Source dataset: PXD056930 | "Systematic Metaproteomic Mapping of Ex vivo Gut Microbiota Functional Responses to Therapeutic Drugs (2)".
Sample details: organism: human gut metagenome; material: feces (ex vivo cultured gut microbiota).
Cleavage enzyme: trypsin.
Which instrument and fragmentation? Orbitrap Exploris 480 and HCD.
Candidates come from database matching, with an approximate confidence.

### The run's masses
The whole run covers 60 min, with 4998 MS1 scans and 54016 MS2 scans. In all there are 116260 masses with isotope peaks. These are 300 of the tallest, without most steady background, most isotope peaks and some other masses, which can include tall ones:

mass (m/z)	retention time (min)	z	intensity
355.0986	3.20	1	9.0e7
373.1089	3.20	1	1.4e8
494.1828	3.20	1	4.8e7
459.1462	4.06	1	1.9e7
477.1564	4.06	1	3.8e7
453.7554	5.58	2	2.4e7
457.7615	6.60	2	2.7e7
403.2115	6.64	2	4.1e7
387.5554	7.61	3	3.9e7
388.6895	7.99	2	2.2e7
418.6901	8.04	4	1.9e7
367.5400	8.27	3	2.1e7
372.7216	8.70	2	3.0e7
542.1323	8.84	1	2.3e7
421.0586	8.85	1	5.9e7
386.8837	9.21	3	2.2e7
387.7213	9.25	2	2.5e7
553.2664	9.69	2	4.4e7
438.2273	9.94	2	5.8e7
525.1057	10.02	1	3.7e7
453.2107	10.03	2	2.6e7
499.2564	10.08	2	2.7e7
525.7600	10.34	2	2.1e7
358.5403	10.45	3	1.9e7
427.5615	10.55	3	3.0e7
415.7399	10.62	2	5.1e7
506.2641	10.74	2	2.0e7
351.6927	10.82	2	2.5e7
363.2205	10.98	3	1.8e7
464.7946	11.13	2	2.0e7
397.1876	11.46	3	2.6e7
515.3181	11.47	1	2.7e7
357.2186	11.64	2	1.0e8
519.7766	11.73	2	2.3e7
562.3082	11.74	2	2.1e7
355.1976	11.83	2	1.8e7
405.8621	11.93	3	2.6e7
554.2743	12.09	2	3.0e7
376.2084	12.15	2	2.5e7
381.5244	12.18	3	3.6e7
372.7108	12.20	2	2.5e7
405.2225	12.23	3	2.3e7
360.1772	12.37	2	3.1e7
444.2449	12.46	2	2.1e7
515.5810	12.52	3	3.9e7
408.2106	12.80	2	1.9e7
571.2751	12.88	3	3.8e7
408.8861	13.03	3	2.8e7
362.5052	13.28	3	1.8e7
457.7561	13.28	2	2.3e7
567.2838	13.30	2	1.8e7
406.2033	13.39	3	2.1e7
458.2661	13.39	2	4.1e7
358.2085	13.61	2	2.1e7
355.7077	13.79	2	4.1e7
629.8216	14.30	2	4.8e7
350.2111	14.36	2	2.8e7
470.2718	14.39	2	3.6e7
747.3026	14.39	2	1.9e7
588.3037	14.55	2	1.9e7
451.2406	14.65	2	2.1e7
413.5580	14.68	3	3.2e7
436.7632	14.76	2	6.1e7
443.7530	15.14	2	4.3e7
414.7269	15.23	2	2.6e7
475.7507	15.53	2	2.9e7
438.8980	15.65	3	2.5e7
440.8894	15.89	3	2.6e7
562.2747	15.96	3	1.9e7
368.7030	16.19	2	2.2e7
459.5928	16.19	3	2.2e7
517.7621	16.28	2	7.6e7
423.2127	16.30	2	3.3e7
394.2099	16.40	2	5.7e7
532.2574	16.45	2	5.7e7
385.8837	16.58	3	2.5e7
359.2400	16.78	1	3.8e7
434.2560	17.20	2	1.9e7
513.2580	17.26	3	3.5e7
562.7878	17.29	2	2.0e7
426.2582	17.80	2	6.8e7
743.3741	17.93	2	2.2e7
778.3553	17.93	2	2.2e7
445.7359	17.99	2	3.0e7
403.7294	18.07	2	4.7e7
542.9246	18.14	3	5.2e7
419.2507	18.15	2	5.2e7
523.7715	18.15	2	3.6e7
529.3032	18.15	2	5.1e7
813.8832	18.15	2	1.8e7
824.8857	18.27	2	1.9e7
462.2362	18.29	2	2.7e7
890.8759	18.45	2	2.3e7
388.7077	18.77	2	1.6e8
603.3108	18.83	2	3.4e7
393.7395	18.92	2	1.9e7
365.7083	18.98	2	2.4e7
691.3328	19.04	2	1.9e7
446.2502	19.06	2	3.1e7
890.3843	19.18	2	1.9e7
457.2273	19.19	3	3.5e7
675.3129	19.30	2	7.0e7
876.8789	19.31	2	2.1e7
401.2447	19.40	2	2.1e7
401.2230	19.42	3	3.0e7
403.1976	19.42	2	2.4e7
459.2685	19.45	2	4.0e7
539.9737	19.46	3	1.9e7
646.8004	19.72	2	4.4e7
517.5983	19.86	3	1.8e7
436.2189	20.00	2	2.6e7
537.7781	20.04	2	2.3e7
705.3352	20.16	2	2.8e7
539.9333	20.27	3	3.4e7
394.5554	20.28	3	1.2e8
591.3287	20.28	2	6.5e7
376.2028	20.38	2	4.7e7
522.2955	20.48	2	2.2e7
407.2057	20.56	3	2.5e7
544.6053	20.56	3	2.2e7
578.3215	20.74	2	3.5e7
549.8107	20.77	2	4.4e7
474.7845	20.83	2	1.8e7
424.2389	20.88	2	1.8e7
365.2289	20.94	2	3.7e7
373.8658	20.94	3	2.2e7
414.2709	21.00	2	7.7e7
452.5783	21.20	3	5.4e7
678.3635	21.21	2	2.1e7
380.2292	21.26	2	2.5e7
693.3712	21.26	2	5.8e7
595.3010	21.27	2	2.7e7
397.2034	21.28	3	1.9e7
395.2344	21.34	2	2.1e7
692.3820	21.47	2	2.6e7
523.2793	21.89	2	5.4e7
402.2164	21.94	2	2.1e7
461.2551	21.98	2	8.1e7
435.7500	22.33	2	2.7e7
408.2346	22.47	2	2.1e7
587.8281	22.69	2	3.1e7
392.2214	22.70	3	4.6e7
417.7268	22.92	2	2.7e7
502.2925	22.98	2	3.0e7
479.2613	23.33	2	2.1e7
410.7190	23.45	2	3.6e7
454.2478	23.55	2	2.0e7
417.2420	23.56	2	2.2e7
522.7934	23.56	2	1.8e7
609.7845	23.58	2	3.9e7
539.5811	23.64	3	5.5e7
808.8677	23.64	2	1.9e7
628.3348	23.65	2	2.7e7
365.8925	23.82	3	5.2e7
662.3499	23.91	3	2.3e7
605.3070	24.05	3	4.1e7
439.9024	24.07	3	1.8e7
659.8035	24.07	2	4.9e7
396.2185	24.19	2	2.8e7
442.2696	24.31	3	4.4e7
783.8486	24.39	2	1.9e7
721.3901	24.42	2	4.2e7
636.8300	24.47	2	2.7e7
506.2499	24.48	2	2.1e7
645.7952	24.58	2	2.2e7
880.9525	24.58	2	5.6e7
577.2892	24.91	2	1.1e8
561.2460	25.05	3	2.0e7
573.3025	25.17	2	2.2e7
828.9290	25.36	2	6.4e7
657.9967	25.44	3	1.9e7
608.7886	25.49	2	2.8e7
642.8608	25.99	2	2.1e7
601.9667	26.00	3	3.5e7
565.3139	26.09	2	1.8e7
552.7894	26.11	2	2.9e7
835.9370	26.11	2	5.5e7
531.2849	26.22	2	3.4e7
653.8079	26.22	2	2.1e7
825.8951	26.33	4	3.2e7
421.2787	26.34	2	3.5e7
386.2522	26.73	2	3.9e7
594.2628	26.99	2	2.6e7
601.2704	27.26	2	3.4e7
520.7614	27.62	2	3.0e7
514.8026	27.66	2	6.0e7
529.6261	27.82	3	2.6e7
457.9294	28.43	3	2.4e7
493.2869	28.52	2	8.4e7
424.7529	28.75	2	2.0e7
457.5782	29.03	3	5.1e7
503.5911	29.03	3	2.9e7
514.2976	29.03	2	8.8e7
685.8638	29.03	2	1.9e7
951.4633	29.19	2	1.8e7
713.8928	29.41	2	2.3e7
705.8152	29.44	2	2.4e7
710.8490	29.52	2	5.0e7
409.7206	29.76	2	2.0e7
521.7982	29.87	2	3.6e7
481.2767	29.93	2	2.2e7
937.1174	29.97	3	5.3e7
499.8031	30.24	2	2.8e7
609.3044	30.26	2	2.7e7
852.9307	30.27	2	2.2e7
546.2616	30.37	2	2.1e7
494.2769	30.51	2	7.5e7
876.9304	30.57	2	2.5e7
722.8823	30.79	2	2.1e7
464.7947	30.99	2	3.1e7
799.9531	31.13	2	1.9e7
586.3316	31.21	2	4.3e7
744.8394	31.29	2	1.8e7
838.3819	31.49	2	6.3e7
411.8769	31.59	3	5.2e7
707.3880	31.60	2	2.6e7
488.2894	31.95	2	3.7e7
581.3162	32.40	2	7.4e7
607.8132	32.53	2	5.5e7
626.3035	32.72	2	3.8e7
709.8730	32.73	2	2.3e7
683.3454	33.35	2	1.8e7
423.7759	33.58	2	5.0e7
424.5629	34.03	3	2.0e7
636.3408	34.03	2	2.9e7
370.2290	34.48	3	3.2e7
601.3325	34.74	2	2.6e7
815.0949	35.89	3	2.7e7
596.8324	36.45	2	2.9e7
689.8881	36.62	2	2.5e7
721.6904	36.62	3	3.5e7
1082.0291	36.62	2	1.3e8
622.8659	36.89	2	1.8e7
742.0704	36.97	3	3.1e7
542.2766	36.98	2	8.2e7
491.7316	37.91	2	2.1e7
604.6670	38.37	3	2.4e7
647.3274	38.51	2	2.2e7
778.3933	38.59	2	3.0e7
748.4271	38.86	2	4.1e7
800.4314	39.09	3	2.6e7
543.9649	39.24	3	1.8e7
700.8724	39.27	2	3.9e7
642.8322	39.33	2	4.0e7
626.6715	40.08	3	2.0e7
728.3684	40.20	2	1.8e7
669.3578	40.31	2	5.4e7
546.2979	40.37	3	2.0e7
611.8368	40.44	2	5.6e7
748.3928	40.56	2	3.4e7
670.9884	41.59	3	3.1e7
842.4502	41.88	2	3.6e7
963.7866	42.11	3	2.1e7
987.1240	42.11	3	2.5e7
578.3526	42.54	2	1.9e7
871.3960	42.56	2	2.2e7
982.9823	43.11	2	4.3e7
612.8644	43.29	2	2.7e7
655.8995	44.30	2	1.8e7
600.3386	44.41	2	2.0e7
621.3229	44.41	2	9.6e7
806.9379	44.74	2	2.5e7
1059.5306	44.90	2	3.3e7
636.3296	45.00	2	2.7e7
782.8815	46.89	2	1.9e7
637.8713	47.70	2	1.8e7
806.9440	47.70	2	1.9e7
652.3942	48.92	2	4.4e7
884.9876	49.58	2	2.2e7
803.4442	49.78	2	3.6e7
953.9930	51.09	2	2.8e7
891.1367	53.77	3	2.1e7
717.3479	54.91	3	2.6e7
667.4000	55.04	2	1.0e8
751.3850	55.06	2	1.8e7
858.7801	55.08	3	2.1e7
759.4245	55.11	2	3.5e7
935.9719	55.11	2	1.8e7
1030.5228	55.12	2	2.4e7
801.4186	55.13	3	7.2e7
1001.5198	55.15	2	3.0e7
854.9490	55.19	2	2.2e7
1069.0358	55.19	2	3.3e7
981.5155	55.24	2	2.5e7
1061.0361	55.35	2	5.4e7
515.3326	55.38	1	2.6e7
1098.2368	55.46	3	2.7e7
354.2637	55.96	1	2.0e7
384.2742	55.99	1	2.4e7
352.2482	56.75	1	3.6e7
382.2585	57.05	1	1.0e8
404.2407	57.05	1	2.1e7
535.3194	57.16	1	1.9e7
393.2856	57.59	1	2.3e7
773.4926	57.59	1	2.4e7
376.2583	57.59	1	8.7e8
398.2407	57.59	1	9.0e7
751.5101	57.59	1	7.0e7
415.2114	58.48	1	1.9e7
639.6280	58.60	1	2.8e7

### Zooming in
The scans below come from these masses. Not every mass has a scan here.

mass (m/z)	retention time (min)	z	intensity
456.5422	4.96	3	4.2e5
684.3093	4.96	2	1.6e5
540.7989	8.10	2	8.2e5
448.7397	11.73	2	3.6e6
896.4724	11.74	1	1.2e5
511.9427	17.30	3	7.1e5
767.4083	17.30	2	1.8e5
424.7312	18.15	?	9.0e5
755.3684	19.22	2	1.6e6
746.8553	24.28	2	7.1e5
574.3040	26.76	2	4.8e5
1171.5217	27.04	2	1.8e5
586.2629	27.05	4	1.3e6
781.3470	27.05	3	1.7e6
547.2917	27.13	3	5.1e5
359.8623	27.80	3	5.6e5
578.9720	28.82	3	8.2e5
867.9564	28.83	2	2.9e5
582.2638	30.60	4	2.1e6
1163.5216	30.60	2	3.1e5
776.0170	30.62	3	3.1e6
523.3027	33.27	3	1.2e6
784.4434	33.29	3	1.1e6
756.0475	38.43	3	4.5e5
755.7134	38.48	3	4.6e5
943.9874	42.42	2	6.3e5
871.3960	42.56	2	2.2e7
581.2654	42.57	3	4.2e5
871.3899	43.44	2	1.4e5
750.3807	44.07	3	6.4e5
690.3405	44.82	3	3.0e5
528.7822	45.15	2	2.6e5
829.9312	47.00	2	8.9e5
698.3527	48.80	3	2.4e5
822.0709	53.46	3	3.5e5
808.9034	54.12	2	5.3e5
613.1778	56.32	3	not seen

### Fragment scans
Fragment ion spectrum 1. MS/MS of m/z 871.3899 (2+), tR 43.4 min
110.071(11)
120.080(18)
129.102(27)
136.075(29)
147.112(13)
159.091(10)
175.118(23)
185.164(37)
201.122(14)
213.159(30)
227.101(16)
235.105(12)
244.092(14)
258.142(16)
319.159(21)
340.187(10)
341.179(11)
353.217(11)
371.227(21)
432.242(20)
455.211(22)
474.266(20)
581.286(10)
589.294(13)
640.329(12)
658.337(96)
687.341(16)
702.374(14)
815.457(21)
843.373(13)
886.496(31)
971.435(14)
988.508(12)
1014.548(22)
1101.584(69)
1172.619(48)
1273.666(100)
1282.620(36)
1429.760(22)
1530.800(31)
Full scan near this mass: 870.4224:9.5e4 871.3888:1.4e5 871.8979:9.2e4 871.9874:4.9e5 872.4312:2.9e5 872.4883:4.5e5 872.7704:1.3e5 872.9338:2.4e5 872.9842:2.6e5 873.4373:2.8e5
Likeliest peptide: DTQDPTLQFDFVC(cam)R (0.90)
Annotation: y1 (175.118), y4 (581.286), y6 (843.373), y7 (971.435), y10 (1282.620), imm(F) (120.080)
Looks chimeric with: IVTGVTASQALLDEAVR (2+), giving b2 (213.159), b4 (371.227), y4 (474.266), y5 (589.294), y6 (702.374), y7 (815.457), y8 (886.496), y9 (1014.548), y10 (1101.584), y11 (1172.619), y12 (1273.666), y14 (1429.760), y15 (1530.800)

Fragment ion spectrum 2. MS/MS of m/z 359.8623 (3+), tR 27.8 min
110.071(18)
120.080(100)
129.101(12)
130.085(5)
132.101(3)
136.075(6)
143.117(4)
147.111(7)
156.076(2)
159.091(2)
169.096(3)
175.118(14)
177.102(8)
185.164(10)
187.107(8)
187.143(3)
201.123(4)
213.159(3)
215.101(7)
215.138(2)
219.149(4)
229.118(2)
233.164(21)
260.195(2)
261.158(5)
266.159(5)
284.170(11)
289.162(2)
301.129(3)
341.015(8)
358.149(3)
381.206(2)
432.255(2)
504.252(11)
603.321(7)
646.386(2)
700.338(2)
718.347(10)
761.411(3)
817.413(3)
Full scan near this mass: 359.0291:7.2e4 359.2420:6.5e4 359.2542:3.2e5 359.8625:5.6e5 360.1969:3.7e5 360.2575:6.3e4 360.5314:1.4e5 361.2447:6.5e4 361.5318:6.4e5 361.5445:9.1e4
Likeliest peptide: FIVDVGYHK (0.99)
Annotation: y1 (147.111), y2 (284.170), y4 (504.252), y5 (603.321), y6 (718.347), y7 (817.413), b2 (261.158), y1-H2O (129.101), y1-NH3 (130.085), y2-H2O (266.159), y6-H2O (700.338), a2 (233.164), internal IV-CO (185.164), internal VD-CO (187.107), internal IV (213.159), internal VD (215.101), internal YH (301.129), internal GYH (358.149), imm(H) (110.071), imm(F) (120.080), imm(Y) (136.075)

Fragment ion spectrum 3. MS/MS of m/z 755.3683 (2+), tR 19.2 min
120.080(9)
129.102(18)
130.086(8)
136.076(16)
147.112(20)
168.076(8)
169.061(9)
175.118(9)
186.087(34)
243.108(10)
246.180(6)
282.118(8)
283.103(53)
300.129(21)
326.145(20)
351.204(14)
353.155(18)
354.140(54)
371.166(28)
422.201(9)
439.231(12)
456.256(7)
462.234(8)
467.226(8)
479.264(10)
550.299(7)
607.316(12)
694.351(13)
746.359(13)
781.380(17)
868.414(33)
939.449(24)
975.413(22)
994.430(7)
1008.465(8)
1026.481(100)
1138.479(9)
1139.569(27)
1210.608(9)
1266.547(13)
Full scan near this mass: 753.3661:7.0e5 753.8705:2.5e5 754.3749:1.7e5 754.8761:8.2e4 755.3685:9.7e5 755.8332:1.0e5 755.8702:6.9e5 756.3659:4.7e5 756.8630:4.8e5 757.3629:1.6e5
Likeliest peptide: QGNAISASSSGAQGFK (0.99)
Annotation: y1 (147.112), y3 (351.204), y4 (479.264), y5 (550.299), y6 (607.316), y7 (694.351), y8 (781.380), y9 (868.414), y10 (939.449), y11 (1026.481), y12 (1139.569), y13 (1210.608), b2 (186.087), b3 (300.129), b4 (371.166), y1-H2O (129.102), y1-NH3 (130.086), y4-NH3 (462.234), y11-H2O (1008.465), b2-H2O (168.076), b2-NH3 (169.061), b3-H2O (282.118), b3-NH3 (283.103), b4-H2O (353.155), b4-NH3 (354.140), b5-NH3 (467.226), precursor-H2O++ (746.359), internal GNA (243.108), imm(F) (120.080)

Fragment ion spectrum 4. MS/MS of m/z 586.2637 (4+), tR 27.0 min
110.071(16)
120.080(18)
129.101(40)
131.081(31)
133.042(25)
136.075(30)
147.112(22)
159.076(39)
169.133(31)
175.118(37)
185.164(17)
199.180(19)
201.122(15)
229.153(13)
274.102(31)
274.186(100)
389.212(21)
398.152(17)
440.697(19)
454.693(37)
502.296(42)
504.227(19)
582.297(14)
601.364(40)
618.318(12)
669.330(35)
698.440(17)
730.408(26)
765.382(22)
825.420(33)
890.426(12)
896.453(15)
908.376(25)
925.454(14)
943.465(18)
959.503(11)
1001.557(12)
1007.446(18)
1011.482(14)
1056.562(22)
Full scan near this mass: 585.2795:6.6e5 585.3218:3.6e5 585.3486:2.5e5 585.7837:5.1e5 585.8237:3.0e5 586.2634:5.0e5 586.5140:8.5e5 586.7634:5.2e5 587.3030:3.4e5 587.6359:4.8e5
Likeliest peptide: VHHC(cam)M(ox)GGLVTDDNC(cam)EVLDVR (0.99)
Annotation: y1 (175.118), y2 (274.186), y3 (389.212), y4 (502.296), y5 (601.364), y6 (730.408), y7 (890.426), b7++ (398.152), b8 (908.376), b8++ (454.693), b9 (1007.446), b9++ (504.227), internal VT (201.122), imm(H) (110.071), imm(C(cam)) (133.042)

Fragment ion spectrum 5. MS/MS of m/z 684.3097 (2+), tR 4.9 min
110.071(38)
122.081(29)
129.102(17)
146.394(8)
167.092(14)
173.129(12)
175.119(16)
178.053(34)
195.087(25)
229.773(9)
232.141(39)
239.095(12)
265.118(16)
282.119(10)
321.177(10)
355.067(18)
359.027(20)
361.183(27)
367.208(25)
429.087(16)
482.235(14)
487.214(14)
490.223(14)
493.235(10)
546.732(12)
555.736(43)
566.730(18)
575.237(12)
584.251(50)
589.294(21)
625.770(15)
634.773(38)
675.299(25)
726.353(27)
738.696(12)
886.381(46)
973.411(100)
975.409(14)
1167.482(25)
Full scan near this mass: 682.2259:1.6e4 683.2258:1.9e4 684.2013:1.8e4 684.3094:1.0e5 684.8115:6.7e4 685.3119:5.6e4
Likeliest peptide: VTGHSC(cam)HVEEGR (0.99)
Annotation: y1 (175.119), y2 (232.141), y3 (361.183), y4 (490.223), y5 (589.294), y6 (726.353), y7 (886.381), y8 (973.411), y8++ (487.214), y9++ (555.736), y10 (1167.482), y10++ (584.251), y11++ (634.773), b5 (482.235), y9-H2O++ (546.732), y10-H2O++ (575.237), y11-H2O++ (625.770), a2 (173.129), precursor-H2O++ (675.299), internal GH-CO (167.092), internal GH (195.087), internal GHS (282.119), imm(H) (110.071)

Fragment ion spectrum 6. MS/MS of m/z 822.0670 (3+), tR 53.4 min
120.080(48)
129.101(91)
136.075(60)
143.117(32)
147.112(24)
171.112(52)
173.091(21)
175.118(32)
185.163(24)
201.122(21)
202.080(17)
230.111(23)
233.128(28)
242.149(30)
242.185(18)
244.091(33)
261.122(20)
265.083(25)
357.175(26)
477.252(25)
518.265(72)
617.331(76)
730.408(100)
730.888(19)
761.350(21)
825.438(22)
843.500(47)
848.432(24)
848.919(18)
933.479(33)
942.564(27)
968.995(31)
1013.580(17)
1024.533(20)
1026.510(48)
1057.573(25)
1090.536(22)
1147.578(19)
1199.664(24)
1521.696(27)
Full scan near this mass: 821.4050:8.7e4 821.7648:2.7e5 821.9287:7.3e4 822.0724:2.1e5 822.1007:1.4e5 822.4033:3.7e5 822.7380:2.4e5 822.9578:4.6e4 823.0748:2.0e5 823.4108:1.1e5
Likeliest peptide: ATLKPEGQQALDQLYTQLSNMD (0.60); or none of these (0.40)
Annotation: y2 (265.083), b2 (173.091), b8 (825.438), b9++ (477.252), b10 (1024.533), imm(Y) (136.075)

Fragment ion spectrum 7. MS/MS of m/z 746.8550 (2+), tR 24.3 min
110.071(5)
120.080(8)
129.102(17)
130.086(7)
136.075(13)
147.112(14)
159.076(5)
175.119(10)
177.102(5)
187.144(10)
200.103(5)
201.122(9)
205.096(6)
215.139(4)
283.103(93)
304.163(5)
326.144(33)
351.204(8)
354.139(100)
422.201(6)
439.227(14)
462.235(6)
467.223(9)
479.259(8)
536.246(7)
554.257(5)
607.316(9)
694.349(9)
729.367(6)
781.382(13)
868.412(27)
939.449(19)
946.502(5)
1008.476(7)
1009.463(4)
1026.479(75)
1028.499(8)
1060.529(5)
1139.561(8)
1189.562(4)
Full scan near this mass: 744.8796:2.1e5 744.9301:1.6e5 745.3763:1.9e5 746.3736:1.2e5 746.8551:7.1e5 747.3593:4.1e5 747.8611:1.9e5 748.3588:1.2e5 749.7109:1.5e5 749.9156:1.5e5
Against scan 3, the neutral mass is about 17.03 Da lighter. Recurring here: scan 3's y4, y6, y7, y8, y9, y10, y11 and y12. Shifted by that mass: that scan's b3 to 283.103, b4 to 354.139.
Likeliest peptide: (pyro)-QGNAISASSSGAQGFK (0.99)
Annotation: y1 (147.112), y3 (351.204), y4 (479.259), y6 (607.316), y7 (694.349), y8 (781.382), y9 (868.412), y10 (939.449), y11 (1026.479), y12 (1139.561), b3 (283.103), b4 (354.139), b5 (467.223), b6 (554.257), y1-H2O (129.102), y1-NH3 (130.086), y4-NH3 (462.235), y11-H2O (1008.476), y11-NH3 (1009.463), b6-H2O (536.246), a4 (326.144), a5 (439.227), internal SA (159.076), internal GF-CO (177.102), internal AQ (200.103), internal IS (201.122), internal GF (205.096), imm(F) (120.080)

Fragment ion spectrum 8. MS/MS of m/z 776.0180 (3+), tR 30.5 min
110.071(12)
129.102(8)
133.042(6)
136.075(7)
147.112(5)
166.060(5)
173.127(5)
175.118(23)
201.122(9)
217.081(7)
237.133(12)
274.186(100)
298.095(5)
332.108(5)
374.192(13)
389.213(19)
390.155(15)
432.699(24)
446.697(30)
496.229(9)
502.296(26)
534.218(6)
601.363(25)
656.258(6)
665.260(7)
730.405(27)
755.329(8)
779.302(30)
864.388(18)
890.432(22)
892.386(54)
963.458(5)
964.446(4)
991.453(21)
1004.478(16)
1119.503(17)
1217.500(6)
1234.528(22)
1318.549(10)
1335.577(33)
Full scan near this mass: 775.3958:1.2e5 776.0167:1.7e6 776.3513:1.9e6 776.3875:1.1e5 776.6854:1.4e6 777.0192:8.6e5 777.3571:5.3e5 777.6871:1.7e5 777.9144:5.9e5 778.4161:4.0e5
Relative to scan 4, this peptide measures about 15.99 Da lighter. Recurring here: that scan's y1, y2, y3, y4, y5, y6 and y7. Moved by the same mass, divided by the ion's charge: scan 4's b7++ to 390.155, b8 to 892.386, b8++ to 446.697, b9 to 991.453, b9++ to 496.229.
Likeliest peptide: VHHC(cam)MGGLVTDDNC(cam)EVLDVR (0.99)
Annotation: y1 (175.118), y2 (274.186), y3 (389.213), y4 (502.296), y5 (601.363), y6 (730.405), y7 (890.432), y8 (1004.478), y9 (1119.503), y10 (1234.528), y11 (1335.577), b2 (237.133), b3 (374.192), b4 (534.218), b5 (665.260), b7 (779.302), b7++ (390.155), b8 (892.386), b8++ (446.697), b9 (991.453), b9++ (496.229), y10-NH3 (1217.500), y11-NH3 (1318.549), a8 (864.388), a9 (963.458), internal VT-CO (173.127), internal VT (201.122), internal TD (217.081), internal HC(cam) (298.095), internal TDD (332.108), imm(H) (110.071), imm(C(cam)) (133.042)

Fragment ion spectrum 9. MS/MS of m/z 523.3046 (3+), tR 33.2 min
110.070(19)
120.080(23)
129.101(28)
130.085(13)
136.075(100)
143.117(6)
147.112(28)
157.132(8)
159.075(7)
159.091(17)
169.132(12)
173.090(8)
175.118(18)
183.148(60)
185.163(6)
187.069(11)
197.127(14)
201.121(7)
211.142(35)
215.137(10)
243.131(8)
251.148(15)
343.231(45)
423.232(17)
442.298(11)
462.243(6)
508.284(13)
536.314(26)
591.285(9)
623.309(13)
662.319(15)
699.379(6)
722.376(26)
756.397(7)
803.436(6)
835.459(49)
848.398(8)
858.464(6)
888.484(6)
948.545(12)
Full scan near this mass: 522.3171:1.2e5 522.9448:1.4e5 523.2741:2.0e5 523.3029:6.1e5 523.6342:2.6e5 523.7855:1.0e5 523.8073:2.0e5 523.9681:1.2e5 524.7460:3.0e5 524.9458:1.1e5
Likeliest peptide: HLTALYGEQIVPVK (0.90)
Annotation: y1 (147.112), y3 (343.231), y4 (442.298), b2 (251.148), b4 (423.232), b5 (536.314), b6 (699.379), b7 (756.397), y1-H2O (129.101), y1-NH3 (130.085), internal GE-CO (159.075), internal VP-CO (169.132), internal TA (173.090), internal GE (187.069), internal VP (197.127), internal LT (215.137), imm(H) (110.070), imm(Y) (136.075)

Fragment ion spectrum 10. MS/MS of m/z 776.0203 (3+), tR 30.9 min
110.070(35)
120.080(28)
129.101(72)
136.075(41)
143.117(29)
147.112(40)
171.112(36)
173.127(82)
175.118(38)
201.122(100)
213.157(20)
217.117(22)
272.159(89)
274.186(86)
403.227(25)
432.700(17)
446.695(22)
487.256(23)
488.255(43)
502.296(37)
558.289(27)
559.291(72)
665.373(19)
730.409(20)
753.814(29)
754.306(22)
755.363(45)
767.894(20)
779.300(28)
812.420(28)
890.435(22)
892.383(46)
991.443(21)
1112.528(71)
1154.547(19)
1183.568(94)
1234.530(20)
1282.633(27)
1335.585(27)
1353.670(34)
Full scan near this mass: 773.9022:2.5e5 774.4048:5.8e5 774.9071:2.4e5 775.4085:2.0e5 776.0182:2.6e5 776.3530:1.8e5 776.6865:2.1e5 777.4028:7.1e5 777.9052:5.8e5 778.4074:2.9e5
Same precursor as scan 8 and at about the same time. The peaks in common include scan 8's b9, y1, y2, y4, y6, y7, y10 and y11.
Likeliest peptide: VHHC(cam)MGGLVTDDNC(cam)EVLDVR (0.90)
Annotation: y1 (175.118), y2 (274.186), y4 (502.296), y6 (730.409), y7 (890.435), y10 (1234.530), y11 (1335.585), b7 (779.300), b8 (892.383), b8++ (446.695), b9 (991.443), imm(H) (110.070)

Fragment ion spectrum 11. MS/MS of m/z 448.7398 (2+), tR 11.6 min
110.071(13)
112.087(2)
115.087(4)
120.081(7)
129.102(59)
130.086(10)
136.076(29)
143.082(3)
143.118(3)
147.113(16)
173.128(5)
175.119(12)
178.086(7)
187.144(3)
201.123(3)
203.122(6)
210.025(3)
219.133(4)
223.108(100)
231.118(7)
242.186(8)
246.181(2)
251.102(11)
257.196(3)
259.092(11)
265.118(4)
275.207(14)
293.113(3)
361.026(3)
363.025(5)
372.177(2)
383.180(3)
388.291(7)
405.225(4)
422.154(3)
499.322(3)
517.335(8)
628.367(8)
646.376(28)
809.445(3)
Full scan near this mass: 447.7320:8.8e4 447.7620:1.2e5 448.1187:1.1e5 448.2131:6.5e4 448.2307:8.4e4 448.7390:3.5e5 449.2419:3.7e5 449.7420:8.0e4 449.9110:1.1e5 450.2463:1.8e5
Likeliest peptide: SYEEIKK (0.99)
Annotation: y1 (147.113), y2 (275.207), y3 (388.291), y4 (517.335), y5 (646.376), y6 (809.445), y6++ (405.225), b2 (251.102), y1-H2O (129.102), y1-NH3 (130.086), y2-H2O (257.196), y4-H2O (499.322), y5-H2O (628.367), a2 (223.108), internal IK (242.186), internal EE (259.092), internal YE-CO (265.118), internal YE (293.113), internal EEI (372.177), internal YEE (422.154), imm(Y) (136.076)

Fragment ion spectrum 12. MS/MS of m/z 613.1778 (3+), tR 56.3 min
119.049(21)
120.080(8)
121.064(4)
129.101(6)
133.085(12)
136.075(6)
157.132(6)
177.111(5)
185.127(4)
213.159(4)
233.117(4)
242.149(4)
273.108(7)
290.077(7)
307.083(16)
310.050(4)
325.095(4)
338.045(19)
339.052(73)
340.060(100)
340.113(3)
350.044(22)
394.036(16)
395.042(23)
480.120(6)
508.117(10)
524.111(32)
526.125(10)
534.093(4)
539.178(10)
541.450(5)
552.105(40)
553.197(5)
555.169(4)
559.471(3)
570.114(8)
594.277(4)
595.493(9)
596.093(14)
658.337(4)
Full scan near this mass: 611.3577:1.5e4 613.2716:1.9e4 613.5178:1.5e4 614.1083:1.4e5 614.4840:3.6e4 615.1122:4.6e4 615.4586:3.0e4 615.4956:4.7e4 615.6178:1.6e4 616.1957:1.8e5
Likeliest peptide: unassigned

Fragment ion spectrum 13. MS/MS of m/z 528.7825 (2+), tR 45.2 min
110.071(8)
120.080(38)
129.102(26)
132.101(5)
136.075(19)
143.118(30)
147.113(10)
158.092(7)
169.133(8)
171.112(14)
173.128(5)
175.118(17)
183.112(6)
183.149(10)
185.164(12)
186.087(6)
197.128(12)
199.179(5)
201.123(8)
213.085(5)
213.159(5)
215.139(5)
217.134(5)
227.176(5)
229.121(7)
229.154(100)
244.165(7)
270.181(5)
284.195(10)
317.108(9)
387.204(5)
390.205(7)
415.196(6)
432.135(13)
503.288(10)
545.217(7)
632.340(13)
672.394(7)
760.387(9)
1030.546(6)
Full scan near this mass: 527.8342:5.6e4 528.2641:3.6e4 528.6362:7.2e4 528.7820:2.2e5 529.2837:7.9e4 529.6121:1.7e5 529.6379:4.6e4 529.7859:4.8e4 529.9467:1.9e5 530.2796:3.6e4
Likeliest peptide: no confident match

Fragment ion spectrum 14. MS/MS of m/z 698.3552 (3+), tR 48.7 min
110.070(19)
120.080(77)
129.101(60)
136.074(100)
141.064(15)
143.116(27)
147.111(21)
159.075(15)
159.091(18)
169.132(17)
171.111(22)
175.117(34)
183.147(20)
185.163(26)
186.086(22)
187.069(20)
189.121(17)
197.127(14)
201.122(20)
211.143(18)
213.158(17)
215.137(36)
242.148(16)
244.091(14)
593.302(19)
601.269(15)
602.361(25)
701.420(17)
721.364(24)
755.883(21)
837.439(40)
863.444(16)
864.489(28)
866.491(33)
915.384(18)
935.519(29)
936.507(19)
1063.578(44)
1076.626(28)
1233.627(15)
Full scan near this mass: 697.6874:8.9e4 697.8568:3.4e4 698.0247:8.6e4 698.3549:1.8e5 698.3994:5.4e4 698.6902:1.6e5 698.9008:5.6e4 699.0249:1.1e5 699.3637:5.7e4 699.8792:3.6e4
Likeliest peptide: M(ox)PQDLQDAIGAAYVELGKR isolated at M+2 (0.85); or none of these (0.15)
Annotation: y1 (175.117), y5 (602.361), y6 (701.420), y7 (864.489), y8 (935.519), y10 (1063.578), b5 (601.269), b8 (915.384), internal AIG (242.148), imm(Y) (136.074)

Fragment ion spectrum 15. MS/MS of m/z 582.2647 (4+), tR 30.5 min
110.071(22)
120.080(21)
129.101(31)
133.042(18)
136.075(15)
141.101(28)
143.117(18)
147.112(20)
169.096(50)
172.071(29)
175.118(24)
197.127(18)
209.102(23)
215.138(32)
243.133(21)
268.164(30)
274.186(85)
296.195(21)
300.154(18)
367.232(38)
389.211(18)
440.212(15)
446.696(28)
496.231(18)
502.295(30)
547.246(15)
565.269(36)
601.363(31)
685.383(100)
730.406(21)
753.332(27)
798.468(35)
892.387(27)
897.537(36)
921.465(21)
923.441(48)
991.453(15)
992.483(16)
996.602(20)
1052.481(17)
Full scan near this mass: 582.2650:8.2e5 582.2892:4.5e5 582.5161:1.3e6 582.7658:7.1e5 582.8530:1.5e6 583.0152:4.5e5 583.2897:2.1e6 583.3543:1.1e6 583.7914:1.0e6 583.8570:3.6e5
The same neutral mass as scan 8, in a different charge state and at about the same time. Shared peaks include that scan's b9, b9++, y1, y2, y3, y4, y5 and y6.
Likeliest peptide: VHHC(cam)MGGLVTDDNC(cam)EVLDVR (0.90)
Annotation: y1 (175.118), y2 (274.186), y3 (389.211), y4 (502.295), y5 (601.363), y6 (730.406), b8 (892.387), b8++ (446.696), b9 (991.453), b9++ (496.231), imm(H) (110.071), imm(C(cam)) (133.042)

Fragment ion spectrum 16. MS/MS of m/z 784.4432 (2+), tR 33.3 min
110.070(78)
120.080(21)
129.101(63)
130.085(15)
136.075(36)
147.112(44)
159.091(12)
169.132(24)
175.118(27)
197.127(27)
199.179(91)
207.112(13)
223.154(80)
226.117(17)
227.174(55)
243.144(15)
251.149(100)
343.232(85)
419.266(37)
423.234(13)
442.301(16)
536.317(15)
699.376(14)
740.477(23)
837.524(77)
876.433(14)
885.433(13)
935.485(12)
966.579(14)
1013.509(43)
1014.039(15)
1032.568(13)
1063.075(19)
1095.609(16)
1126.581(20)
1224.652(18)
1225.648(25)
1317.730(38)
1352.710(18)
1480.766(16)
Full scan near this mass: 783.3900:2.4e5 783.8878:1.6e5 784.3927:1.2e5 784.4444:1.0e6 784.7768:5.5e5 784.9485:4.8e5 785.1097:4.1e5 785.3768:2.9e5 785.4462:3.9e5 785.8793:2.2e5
Same neutral mass as scan 9, in a different charge state and at about the same time. Shared peaks include scan 9's b2, b4, b5, b6, y1, y3 and y4.
Likeliest peptide: HLTALYGEQIVPVK (0.99)
Annotation: y1 (147.112), y3 (343.232), y4 (442.301), y9 (1032.568), y12 (1317.730), b2 (251.149), b4 (423.234), b5 (536.317), b6 (699.376), b8 (885.433), b9 (1013.509), b10 (1126.581), b11 (1225.648), y1-H2O (129.101), y1-NH3 (130.085), a2 (223.154), internal VP-CO (169.132), internal VP (197.127), imm(H) (110.070), imm(Y) (136.075)
Looks chimeric with: IIVGVNKFQQEEEPPKNLLR (3+), giving y1 (175.118), b2 (227.174), y6 (740.477), y7 (837.524), y9 (1095.609), y10 (1224.652), y11 (1352.710), y12 (1480.766)

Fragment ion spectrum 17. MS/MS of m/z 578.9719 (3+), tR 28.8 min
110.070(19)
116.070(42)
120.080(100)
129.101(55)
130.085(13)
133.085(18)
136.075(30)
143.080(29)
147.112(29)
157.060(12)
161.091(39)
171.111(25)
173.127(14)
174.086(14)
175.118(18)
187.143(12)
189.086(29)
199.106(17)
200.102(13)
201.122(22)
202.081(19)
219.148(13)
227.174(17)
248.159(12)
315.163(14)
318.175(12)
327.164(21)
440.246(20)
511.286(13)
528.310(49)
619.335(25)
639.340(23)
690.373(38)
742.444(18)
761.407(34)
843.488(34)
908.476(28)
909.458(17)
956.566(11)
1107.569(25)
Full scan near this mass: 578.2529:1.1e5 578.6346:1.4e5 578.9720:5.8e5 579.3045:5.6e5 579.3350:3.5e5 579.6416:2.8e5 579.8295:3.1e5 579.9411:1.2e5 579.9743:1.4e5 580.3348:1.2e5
Likeliest peptide: STPTGAIAQFAAGGKETK (0.90)
Annotation: y1 (147.112), y2 (248.159), y6 (619.335), y7 (690.373), y8 (761.407), y9 (908.476), y11 (1107.569), b2 (189.086), y1-H2O (129.101), y1-NH3 (130.085), y2-NH3++ (116.070), a2 (161.091), internal AA (143.080), internal TP-CO (171.111), internal TP (199.106), internal AQ (200.102), internal GKE (315.163), internal PTGA (327.164), internal PTGAI (440.246), internal PTGAIA (511.286), imm(F) (120.080)

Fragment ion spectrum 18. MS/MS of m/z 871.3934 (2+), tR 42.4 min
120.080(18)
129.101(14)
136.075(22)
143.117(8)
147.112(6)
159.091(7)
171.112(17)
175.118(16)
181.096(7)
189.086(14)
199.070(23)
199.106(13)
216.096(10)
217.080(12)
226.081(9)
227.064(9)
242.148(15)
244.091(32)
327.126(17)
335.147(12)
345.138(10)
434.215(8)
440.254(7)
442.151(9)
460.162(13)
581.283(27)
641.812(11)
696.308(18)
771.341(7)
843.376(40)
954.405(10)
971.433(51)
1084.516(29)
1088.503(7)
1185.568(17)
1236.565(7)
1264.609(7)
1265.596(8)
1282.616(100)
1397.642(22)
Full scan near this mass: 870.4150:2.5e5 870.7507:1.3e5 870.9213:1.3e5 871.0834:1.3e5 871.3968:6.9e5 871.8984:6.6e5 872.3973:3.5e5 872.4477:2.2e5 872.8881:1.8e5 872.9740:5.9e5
Same precursor as scan 1. Recurring here: scan 1's y1, y4, y6, y7 and y10.
Likeliest peptide: DTQDPTLQFDFVC(cam)R (0.99)
Annotation: y1 (175.118), y2 (335.147), y3 (434.215), y4 (581.283), y5 (696.308), y6 (843.376), y7 (971.433), y8 (1084.516), y9 (1185.568), y10 (1282.616), y10++ (641.812), y11 (1397.642), b2 (217.080), b3 (345.138), b4 (460.162), b7 (771.341), y7-NH3 (954.405), y10-H2O (1264.609), y10-NH3 (1265.596), b2-H2O (199.070), b3-H2O (327.126), b4-H2O (442.151), a2 (189.086), internal PT-CO (171.112), internal PT-H2O (181.096), internal PT (199.106), internal QD-CO (216.096), internal LQ (242.148), internal QD (244.091), imm(F) (120.080)

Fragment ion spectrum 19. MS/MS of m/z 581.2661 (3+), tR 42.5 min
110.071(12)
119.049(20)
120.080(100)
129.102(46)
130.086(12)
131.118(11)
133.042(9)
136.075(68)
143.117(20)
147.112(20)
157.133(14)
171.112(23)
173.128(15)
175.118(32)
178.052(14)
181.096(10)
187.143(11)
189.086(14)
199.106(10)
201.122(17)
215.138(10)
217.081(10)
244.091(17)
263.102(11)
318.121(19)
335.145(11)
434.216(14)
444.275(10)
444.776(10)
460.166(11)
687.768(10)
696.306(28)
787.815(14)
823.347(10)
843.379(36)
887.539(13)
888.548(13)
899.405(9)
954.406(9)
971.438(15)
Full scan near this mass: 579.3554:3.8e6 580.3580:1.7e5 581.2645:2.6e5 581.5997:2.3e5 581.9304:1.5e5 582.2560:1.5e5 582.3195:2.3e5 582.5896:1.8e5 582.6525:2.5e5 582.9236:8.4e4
The same neutral mass as scan 18, in a different charge state and at about the same time. Shared peaks include that scan's b2, b4, y1, y2, y3, y5, y6 and y7.
Likeliest peptide: DTQDPTLQFDFVC(cam)R (0.99)
Annotation: y1 (175.118), y2 (335.145), y3 (434.216), y5 (696.306), y6 (843.379), y7 (971.438), b2 (217.081), b4 (460.166), b8 (899.405), y2-NH3 (318.121), y7-NH3 (954.406), a2 (189.086), internal PT-CO (171.112), internal PT-H2O (181.096), internal TL-CO (187.143), internal PT (199.106), internal TL (215.138), internal QD (244.091), internal FD (263.102), imm(F) (120.080), imm(C(cam)) (133.042)

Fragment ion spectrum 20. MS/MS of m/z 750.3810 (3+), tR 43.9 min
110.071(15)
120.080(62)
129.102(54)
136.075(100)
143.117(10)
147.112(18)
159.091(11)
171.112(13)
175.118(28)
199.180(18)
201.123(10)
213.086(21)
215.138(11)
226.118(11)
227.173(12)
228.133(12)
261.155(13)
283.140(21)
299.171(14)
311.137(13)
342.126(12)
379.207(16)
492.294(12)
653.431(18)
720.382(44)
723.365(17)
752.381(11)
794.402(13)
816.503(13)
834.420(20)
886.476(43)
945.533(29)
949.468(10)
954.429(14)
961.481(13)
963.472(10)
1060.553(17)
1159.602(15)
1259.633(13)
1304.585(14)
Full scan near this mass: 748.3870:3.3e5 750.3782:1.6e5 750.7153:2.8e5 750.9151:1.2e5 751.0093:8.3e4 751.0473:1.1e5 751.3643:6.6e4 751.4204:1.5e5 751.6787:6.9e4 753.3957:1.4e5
Likeliest peptide: KLIGGALYEPDEENPMLGFR (0.90)
Annotation: y1 (175.118), y3 (379.207), y4 (492.294), y6 (720.382), y7 (834.420), y8 (963.472), y11 (1304.585), b7 (653.431), b8 (816.503), b9 (945.533), internal IG-CO (143.117), internal IG (171.112), internal LI-CO (199.180), internal PD (213.086), internal LI (227.173), internal IGG (228.133), internal IGGA (299.171), internal EPD (342.126), imm(F) (120.080), imm(Y) (136.075)

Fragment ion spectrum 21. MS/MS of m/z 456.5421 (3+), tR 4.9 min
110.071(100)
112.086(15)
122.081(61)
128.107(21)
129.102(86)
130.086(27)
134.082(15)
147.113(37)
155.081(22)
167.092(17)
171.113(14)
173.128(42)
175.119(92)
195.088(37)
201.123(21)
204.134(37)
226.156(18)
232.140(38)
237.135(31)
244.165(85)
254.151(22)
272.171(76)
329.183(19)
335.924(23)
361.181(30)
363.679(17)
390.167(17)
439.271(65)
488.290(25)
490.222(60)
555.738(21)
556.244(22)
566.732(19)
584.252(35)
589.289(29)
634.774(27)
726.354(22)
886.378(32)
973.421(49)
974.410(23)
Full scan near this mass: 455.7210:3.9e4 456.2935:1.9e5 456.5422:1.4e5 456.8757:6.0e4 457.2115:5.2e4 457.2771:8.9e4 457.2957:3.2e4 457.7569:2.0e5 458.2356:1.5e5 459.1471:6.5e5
Same neutral mass as scan 5, at another charge and at about the same time. The peaks in common include that scan's y4, y5, y6, y7, y8, y9++, y10++ and y11++.
Likeliest peptide: VTGHSC(cam)HVEEGR (0.99)
Annotation: y1 (175.119), y2 (232.140), y3 (361.181), y4 (490.222), y5 (589.289), y6 (726.354), y6++ (363.679), y7 (886.378), y8 (973.421), y9++ (555.738), y10++ (584.252), y11++ (634.774), b2 (201.123), b7++ (390.167), a2 (173.128), internal GH-CO (167.092), internal GH (195.088), internal HV (237.135), imm(H) (110.071), imm(R-NH3) (112.086), y9++ isotope (556.244)

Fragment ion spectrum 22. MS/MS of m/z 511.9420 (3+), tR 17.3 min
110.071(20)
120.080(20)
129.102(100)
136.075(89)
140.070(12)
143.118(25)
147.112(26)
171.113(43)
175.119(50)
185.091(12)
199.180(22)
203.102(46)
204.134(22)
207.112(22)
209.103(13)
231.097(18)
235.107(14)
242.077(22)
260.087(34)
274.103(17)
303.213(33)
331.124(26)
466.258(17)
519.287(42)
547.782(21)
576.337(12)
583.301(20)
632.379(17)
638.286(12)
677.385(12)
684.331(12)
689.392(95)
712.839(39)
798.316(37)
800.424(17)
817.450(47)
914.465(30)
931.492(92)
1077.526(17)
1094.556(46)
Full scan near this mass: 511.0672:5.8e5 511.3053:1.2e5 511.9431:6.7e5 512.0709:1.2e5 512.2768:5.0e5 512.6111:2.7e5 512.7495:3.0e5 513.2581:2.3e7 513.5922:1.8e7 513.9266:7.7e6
Likeliest peptide: TEGQKVDVTGTTIGK (0.90)
Annotation: y1 (147.112), y2 (204.134), y6 (576.337), y7 (677.385), b2 (231.097), y1-H2O (129.102), a2 (203.102)

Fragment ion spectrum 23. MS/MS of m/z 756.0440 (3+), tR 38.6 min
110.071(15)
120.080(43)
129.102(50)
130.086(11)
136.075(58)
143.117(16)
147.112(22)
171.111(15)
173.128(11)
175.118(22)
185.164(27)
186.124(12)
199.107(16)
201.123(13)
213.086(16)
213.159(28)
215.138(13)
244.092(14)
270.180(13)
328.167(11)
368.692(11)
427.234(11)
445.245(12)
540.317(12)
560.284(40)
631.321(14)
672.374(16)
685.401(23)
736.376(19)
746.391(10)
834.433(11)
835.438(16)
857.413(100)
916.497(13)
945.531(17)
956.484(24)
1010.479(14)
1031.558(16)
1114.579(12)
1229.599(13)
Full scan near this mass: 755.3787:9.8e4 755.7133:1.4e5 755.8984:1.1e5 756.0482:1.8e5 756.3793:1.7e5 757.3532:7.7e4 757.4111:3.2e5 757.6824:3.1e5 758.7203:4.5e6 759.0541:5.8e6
Likeliest peptide: KLIGGALYEPDEENPM(ox)LGFR isolated at M+1 (0.30); or KLIGGALYEPDEEN(deam)PM(ox)LGFR (0.05); or none of these (0.65)
Annotation, taking the likeliest candidate: y1 (175.118), y6 (736.376), y6++ (368.692), b9 (945.531), imm(F) (120.080), imm(Y) (136.075)

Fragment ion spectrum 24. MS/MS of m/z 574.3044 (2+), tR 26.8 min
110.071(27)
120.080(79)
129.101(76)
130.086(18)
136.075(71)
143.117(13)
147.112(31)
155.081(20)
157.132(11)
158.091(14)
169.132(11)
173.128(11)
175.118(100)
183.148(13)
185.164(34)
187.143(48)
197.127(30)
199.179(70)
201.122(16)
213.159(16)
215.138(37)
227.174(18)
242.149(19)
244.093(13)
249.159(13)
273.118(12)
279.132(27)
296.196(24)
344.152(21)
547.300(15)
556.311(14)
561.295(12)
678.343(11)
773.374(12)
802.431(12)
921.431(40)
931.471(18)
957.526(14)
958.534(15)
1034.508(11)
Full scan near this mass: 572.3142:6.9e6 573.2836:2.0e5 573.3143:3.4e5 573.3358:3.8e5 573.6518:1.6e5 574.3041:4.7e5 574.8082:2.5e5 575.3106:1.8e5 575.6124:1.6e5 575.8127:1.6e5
Likeliest peptide: IINEMSAIEK (0.99)
Annotation: y1 (147.112), y5 (547.300), y6 (678.343), y8 (921.431), y9 (1034.508), b2 (227.174), y1-H2O (129.101), y1-NH3 (130.086), a2 (199.179)

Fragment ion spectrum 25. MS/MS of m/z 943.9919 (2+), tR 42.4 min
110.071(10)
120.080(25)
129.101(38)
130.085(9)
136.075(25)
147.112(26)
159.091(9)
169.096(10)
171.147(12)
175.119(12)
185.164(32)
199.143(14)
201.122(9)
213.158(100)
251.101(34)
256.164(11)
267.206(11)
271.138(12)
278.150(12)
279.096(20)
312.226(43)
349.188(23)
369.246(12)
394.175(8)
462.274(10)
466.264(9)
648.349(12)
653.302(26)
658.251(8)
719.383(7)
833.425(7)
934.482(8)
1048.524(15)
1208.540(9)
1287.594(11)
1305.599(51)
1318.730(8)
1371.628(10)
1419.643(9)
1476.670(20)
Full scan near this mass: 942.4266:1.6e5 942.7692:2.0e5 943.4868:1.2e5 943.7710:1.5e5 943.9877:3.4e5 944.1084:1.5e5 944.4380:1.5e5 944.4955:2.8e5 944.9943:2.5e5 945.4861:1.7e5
Likeliest peptide: VLVVGNPC(cam)NTNAWIAMK (0.90)
Annotation: y1 (147.112), y2 (278.150), y3 (349.188), y4 (462.274), y5 (648.349), y6 (719.383), y7 (833.425), y8 (934.482), y9 (1048.524), y10 (1208.540), y11 (1305.599), y11++ (653.302), y12 (1419.643), y13 (1476.670), b2 (213.158), b3 (312.226), y1-H2O (129.101), y1-NH3 (130.085), y11-H2O (1287.594), a2 (185.164), internal VV-CO (171.147), internal VV (199.143), internal VVG (256.164), internal VGN (271.138), internal LVVG (369.246), imm(W) (159.091)

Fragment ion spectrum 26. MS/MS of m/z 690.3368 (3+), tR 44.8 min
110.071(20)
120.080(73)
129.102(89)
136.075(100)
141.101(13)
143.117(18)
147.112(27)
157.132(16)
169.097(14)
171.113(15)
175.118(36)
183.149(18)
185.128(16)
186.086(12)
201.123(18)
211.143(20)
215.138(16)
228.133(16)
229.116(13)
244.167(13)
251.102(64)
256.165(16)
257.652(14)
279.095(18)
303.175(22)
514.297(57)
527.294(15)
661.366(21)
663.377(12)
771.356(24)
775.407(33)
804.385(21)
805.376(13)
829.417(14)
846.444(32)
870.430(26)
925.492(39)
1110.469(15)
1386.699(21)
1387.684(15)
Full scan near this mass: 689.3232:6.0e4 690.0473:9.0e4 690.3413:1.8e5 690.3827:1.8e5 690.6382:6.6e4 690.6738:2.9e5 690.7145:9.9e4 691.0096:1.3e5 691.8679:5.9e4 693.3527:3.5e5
Likeliest peptide: DYTDGMKVEALANFPIER (0.90)
Annotation: y1 (175.118), y4 (514.297), y4++ (257.652), y5 (661.366), y6 (775.407), y7 (846.444), b2 (279.095), b10 (1110.469), y7-NH3 (829.417), a2 (251.102), internal AL-CO (157.132), internal PI-CO (183.149), internal AL (185.128), internal AN (186.086), internal VE-CO (201.123), internal PI (211.143), internal VE (229.116), internal ALA (256.165), imm(F) (120.080), imm(Y) (136.075)

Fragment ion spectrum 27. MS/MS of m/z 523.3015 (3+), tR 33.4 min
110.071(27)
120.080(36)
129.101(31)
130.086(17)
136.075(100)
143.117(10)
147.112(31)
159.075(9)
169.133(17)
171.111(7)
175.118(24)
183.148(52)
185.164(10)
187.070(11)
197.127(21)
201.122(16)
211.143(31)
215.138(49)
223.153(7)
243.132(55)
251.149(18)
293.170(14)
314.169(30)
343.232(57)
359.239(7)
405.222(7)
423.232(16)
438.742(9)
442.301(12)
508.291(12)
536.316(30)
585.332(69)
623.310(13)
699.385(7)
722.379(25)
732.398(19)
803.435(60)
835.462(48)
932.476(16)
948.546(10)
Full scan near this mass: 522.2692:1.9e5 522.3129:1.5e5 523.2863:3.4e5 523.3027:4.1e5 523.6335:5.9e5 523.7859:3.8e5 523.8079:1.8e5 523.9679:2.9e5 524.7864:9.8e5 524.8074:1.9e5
The same precursor as scan 9 and at about the same time. Recurring here: that scan's b2, b4, b5, b6, y1, y3 and y4.
Likeliest peptide: HLTALYGEQIVPVK (0.99)
Annotation: y1 (147.112), y3 (343.232), y4 (442.301), b2 (251.149), b4 (423.232), b5 (536.316), b6 (699.385), y1-H2O (129.101), y1-NH3 (130.086), b4-H2O (405.222), a2 (223.153), imm(H) (110.071), imm(Y) (136.075)

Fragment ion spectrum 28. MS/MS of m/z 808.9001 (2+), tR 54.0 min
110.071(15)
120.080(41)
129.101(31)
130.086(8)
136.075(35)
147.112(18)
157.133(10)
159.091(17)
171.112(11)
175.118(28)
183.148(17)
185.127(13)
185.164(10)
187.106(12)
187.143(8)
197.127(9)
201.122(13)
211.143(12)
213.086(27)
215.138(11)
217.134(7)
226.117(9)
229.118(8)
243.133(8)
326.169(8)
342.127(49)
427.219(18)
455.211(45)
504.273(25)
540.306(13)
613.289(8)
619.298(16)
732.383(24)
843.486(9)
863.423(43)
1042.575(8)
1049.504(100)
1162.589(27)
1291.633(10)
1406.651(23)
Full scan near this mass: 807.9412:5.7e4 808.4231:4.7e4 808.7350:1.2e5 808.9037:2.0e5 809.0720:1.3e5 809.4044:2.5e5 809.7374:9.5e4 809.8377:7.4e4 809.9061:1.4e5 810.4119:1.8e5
Likeliest peptide: LPDEIWMLDSLER (0.99)
Annotation: y1 (175.118), y4 (504.273), y5 (619.298), y6 (732.383), y7 (863.423), y8 (1049.504), y9 (1162.589), y10 (1291.633), y11 (1406.651), b2 (211.143), b3 (326.169), b4 (455.211), a2 (183.148), a4 (427.219), internal SL (201.122), internal PD (213.086), internal EI-CO (215.138), internal LD (229.118), internal EI (243.133), internal PDE (342.127), imm(W) (159.091)

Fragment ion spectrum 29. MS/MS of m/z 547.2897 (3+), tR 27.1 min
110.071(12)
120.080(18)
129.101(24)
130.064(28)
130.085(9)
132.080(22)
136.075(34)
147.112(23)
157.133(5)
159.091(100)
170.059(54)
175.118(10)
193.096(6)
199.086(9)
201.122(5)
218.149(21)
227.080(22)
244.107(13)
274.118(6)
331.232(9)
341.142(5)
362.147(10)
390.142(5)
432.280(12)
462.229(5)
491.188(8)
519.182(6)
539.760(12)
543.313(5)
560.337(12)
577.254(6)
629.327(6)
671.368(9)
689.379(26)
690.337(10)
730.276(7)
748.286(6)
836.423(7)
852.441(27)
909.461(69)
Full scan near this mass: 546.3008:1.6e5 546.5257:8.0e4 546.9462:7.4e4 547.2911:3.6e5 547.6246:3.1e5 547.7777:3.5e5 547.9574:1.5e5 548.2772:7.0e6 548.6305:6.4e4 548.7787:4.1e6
Likeliest peptide: VPWVDDQGKVQVNR (0.45); or none of these (0.55)
Annotation: y1 (175.118), y11++ (629.327), imm(W) (159.091)
Looks chimeric with: WGYEQTLAK (2+), giving y1 (147.112), y2 (218.149), b2 (244.107), y3 (331.232), y4 (432.280), y5 (560.337), y6 (689.379), y7 (852.441)

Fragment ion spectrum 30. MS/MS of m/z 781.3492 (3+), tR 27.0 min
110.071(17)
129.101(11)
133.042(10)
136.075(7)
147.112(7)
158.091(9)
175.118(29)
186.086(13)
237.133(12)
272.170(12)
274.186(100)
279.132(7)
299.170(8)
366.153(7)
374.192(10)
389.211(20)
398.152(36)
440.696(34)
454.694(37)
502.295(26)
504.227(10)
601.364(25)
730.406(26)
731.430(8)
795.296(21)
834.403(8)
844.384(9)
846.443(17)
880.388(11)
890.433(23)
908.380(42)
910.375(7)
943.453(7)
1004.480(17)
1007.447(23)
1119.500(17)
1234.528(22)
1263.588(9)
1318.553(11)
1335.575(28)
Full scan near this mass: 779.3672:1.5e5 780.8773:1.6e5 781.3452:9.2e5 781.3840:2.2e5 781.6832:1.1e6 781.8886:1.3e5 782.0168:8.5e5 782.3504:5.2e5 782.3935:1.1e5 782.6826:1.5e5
Same neutral mass as scan 4, in a different charge state and at about the same time. The peaks in common include that scan's b9++, y1, y2, y3, y4, y5, y6 and y7.
Likeliest peptide: VHHC(cam)M(ox)GGLVTDDNC(cam)EVLDVR (0.99)
Annotation: y1 (175.118), y2 (274.186), y3 (389.211), y4 (502.295), y5 (601.364), y6 (730.406), y7 (890.433), y8 (1004.480), y9 (1119.500), y10 (1234.528), y11 (1335.575), b2 (237.133), b3 (374.192), b7 (795.296), b7++ (398.152), b8 (908.380), b8++ (454.694), b9 (1007.447), b9++ (504.227), y1-NH3 (158.091), y11-NH3 (1318.553), b8-CH4SO (844.384), b9-CH4SO (943.453), a8 (880.388), imm(H) (110.071), imm(C(cam)) (133.042)

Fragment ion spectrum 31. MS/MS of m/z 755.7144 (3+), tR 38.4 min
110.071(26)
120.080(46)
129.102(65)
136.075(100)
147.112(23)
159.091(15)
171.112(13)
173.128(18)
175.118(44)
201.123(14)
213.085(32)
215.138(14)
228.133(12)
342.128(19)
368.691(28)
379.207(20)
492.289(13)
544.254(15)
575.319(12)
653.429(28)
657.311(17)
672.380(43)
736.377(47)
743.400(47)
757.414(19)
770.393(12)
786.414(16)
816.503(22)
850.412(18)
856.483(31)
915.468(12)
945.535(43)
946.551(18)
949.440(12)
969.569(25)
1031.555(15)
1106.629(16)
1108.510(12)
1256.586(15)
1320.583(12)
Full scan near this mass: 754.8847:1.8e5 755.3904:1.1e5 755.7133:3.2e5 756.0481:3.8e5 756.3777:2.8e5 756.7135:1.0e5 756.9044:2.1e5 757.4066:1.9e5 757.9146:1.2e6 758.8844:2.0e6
Compared with scan 20, this peptide measures about 16.00 Da heavier. The peaks in common include that scan's b7, b8, b9, y1, y3 and y4. Shifted by that mass: scan 20's y6 to 736.377, y7 to 850.412, y11 to 1320.583.
Likeliest peptide: KLIGGALYEPDEENPM(ox)LGFR (0.90)
Annotation: y1 (175.118), y3 (379.207), y4 (492.289), y6 (736.377), y6++ (368.691), y7 (850.412), y9 (1108.510), y11 (1320.583), b7 (653.429), b8 (816.503), b9 (945.535), y6-CH4SO (672.380), y8-CH4SO (915.468), y11-CH4SO (1256.586), internal IG (171.112), internal PD (213.085), internal IGG (228.133), internal EPD (342.128), imm(F) (120.080), imm(Y) (136.075)

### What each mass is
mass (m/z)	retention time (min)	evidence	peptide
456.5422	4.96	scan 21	VTGHSC(cam)HVEEGR
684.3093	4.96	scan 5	VTGHSC(cam)HVEEGR
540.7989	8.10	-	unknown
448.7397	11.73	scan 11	SYEEIKK
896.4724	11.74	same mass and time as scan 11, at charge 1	SYEEIKK
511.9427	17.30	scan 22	TEGQKVDVTGTTIGK
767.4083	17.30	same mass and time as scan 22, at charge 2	TEGQKVDVTGTTIGK
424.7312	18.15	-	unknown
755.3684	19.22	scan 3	QGNAISASSSGAQGFK
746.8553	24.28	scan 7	(pyro)-QGNAISASSSGAQGFK
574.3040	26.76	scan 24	IINEMSAIEK
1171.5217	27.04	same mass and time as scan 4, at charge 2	VHHC(cam)M(ox)GGLVTDDNC(cam)EVLDVR
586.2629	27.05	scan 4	VHHC(cam)M(ox)GGLVTDDNC(cam)EVLDVR
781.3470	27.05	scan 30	VHHC(cam)M(ox)GGLVTDDNC(cam)EVLDVR
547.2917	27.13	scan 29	VPWVDDQGKVQVNR (only a guess)
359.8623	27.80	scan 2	FIVDVGYHK
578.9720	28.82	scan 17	STPTGAIAQFAAGGKETK
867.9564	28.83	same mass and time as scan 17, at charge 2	STPTGAIAQFAAGGKETK
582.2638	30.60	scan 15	VHHC(cam)MGGLVTDDNC(cam)EVLDVR
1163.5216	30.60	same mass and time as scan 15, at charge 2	VHHC(cam)MGGLVTDDNC(cam)EVLDVR
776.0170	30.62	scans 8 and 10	VHHC(cam)MGGLVTDDNC(cam)EVLDVR
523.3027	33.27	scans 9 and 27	HLTALYGEQIVPVK
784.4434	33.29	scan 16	HLTALYGEQIVPVK
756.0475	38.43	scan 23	KLIGGALYEPDEENPM(ox)LGFR isolated at M+1 (only a guess)
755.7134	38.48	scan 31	KLIGGALYEPDEENPM(ox)LGFR
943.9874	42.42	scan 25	VLVVGNPC(cam)NTNAWIAMK
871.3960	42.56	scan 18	DTQDPTLQFDFVC(cam)R
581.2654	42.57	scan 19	DTQDPTLQFDFVC(cam)R
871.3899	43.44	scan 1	DTQDPTLQFDFVC(cam)R
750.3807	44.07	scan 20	KLIGGALYEPDEENPMLGFR
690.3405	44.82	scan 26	DYTDGMKVEALANFPIER
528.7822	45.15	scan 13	unknown
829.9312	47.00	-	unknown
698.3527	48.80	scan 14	M(ox)PQDLQDAIGAAYVELGKR isolated at M+2
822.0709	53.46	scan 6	ATLKPEGQQALDQLYTQLSNMD (uncertain)
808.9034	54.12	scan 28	LPDEIWMLDSLER
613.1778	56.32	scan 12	unknown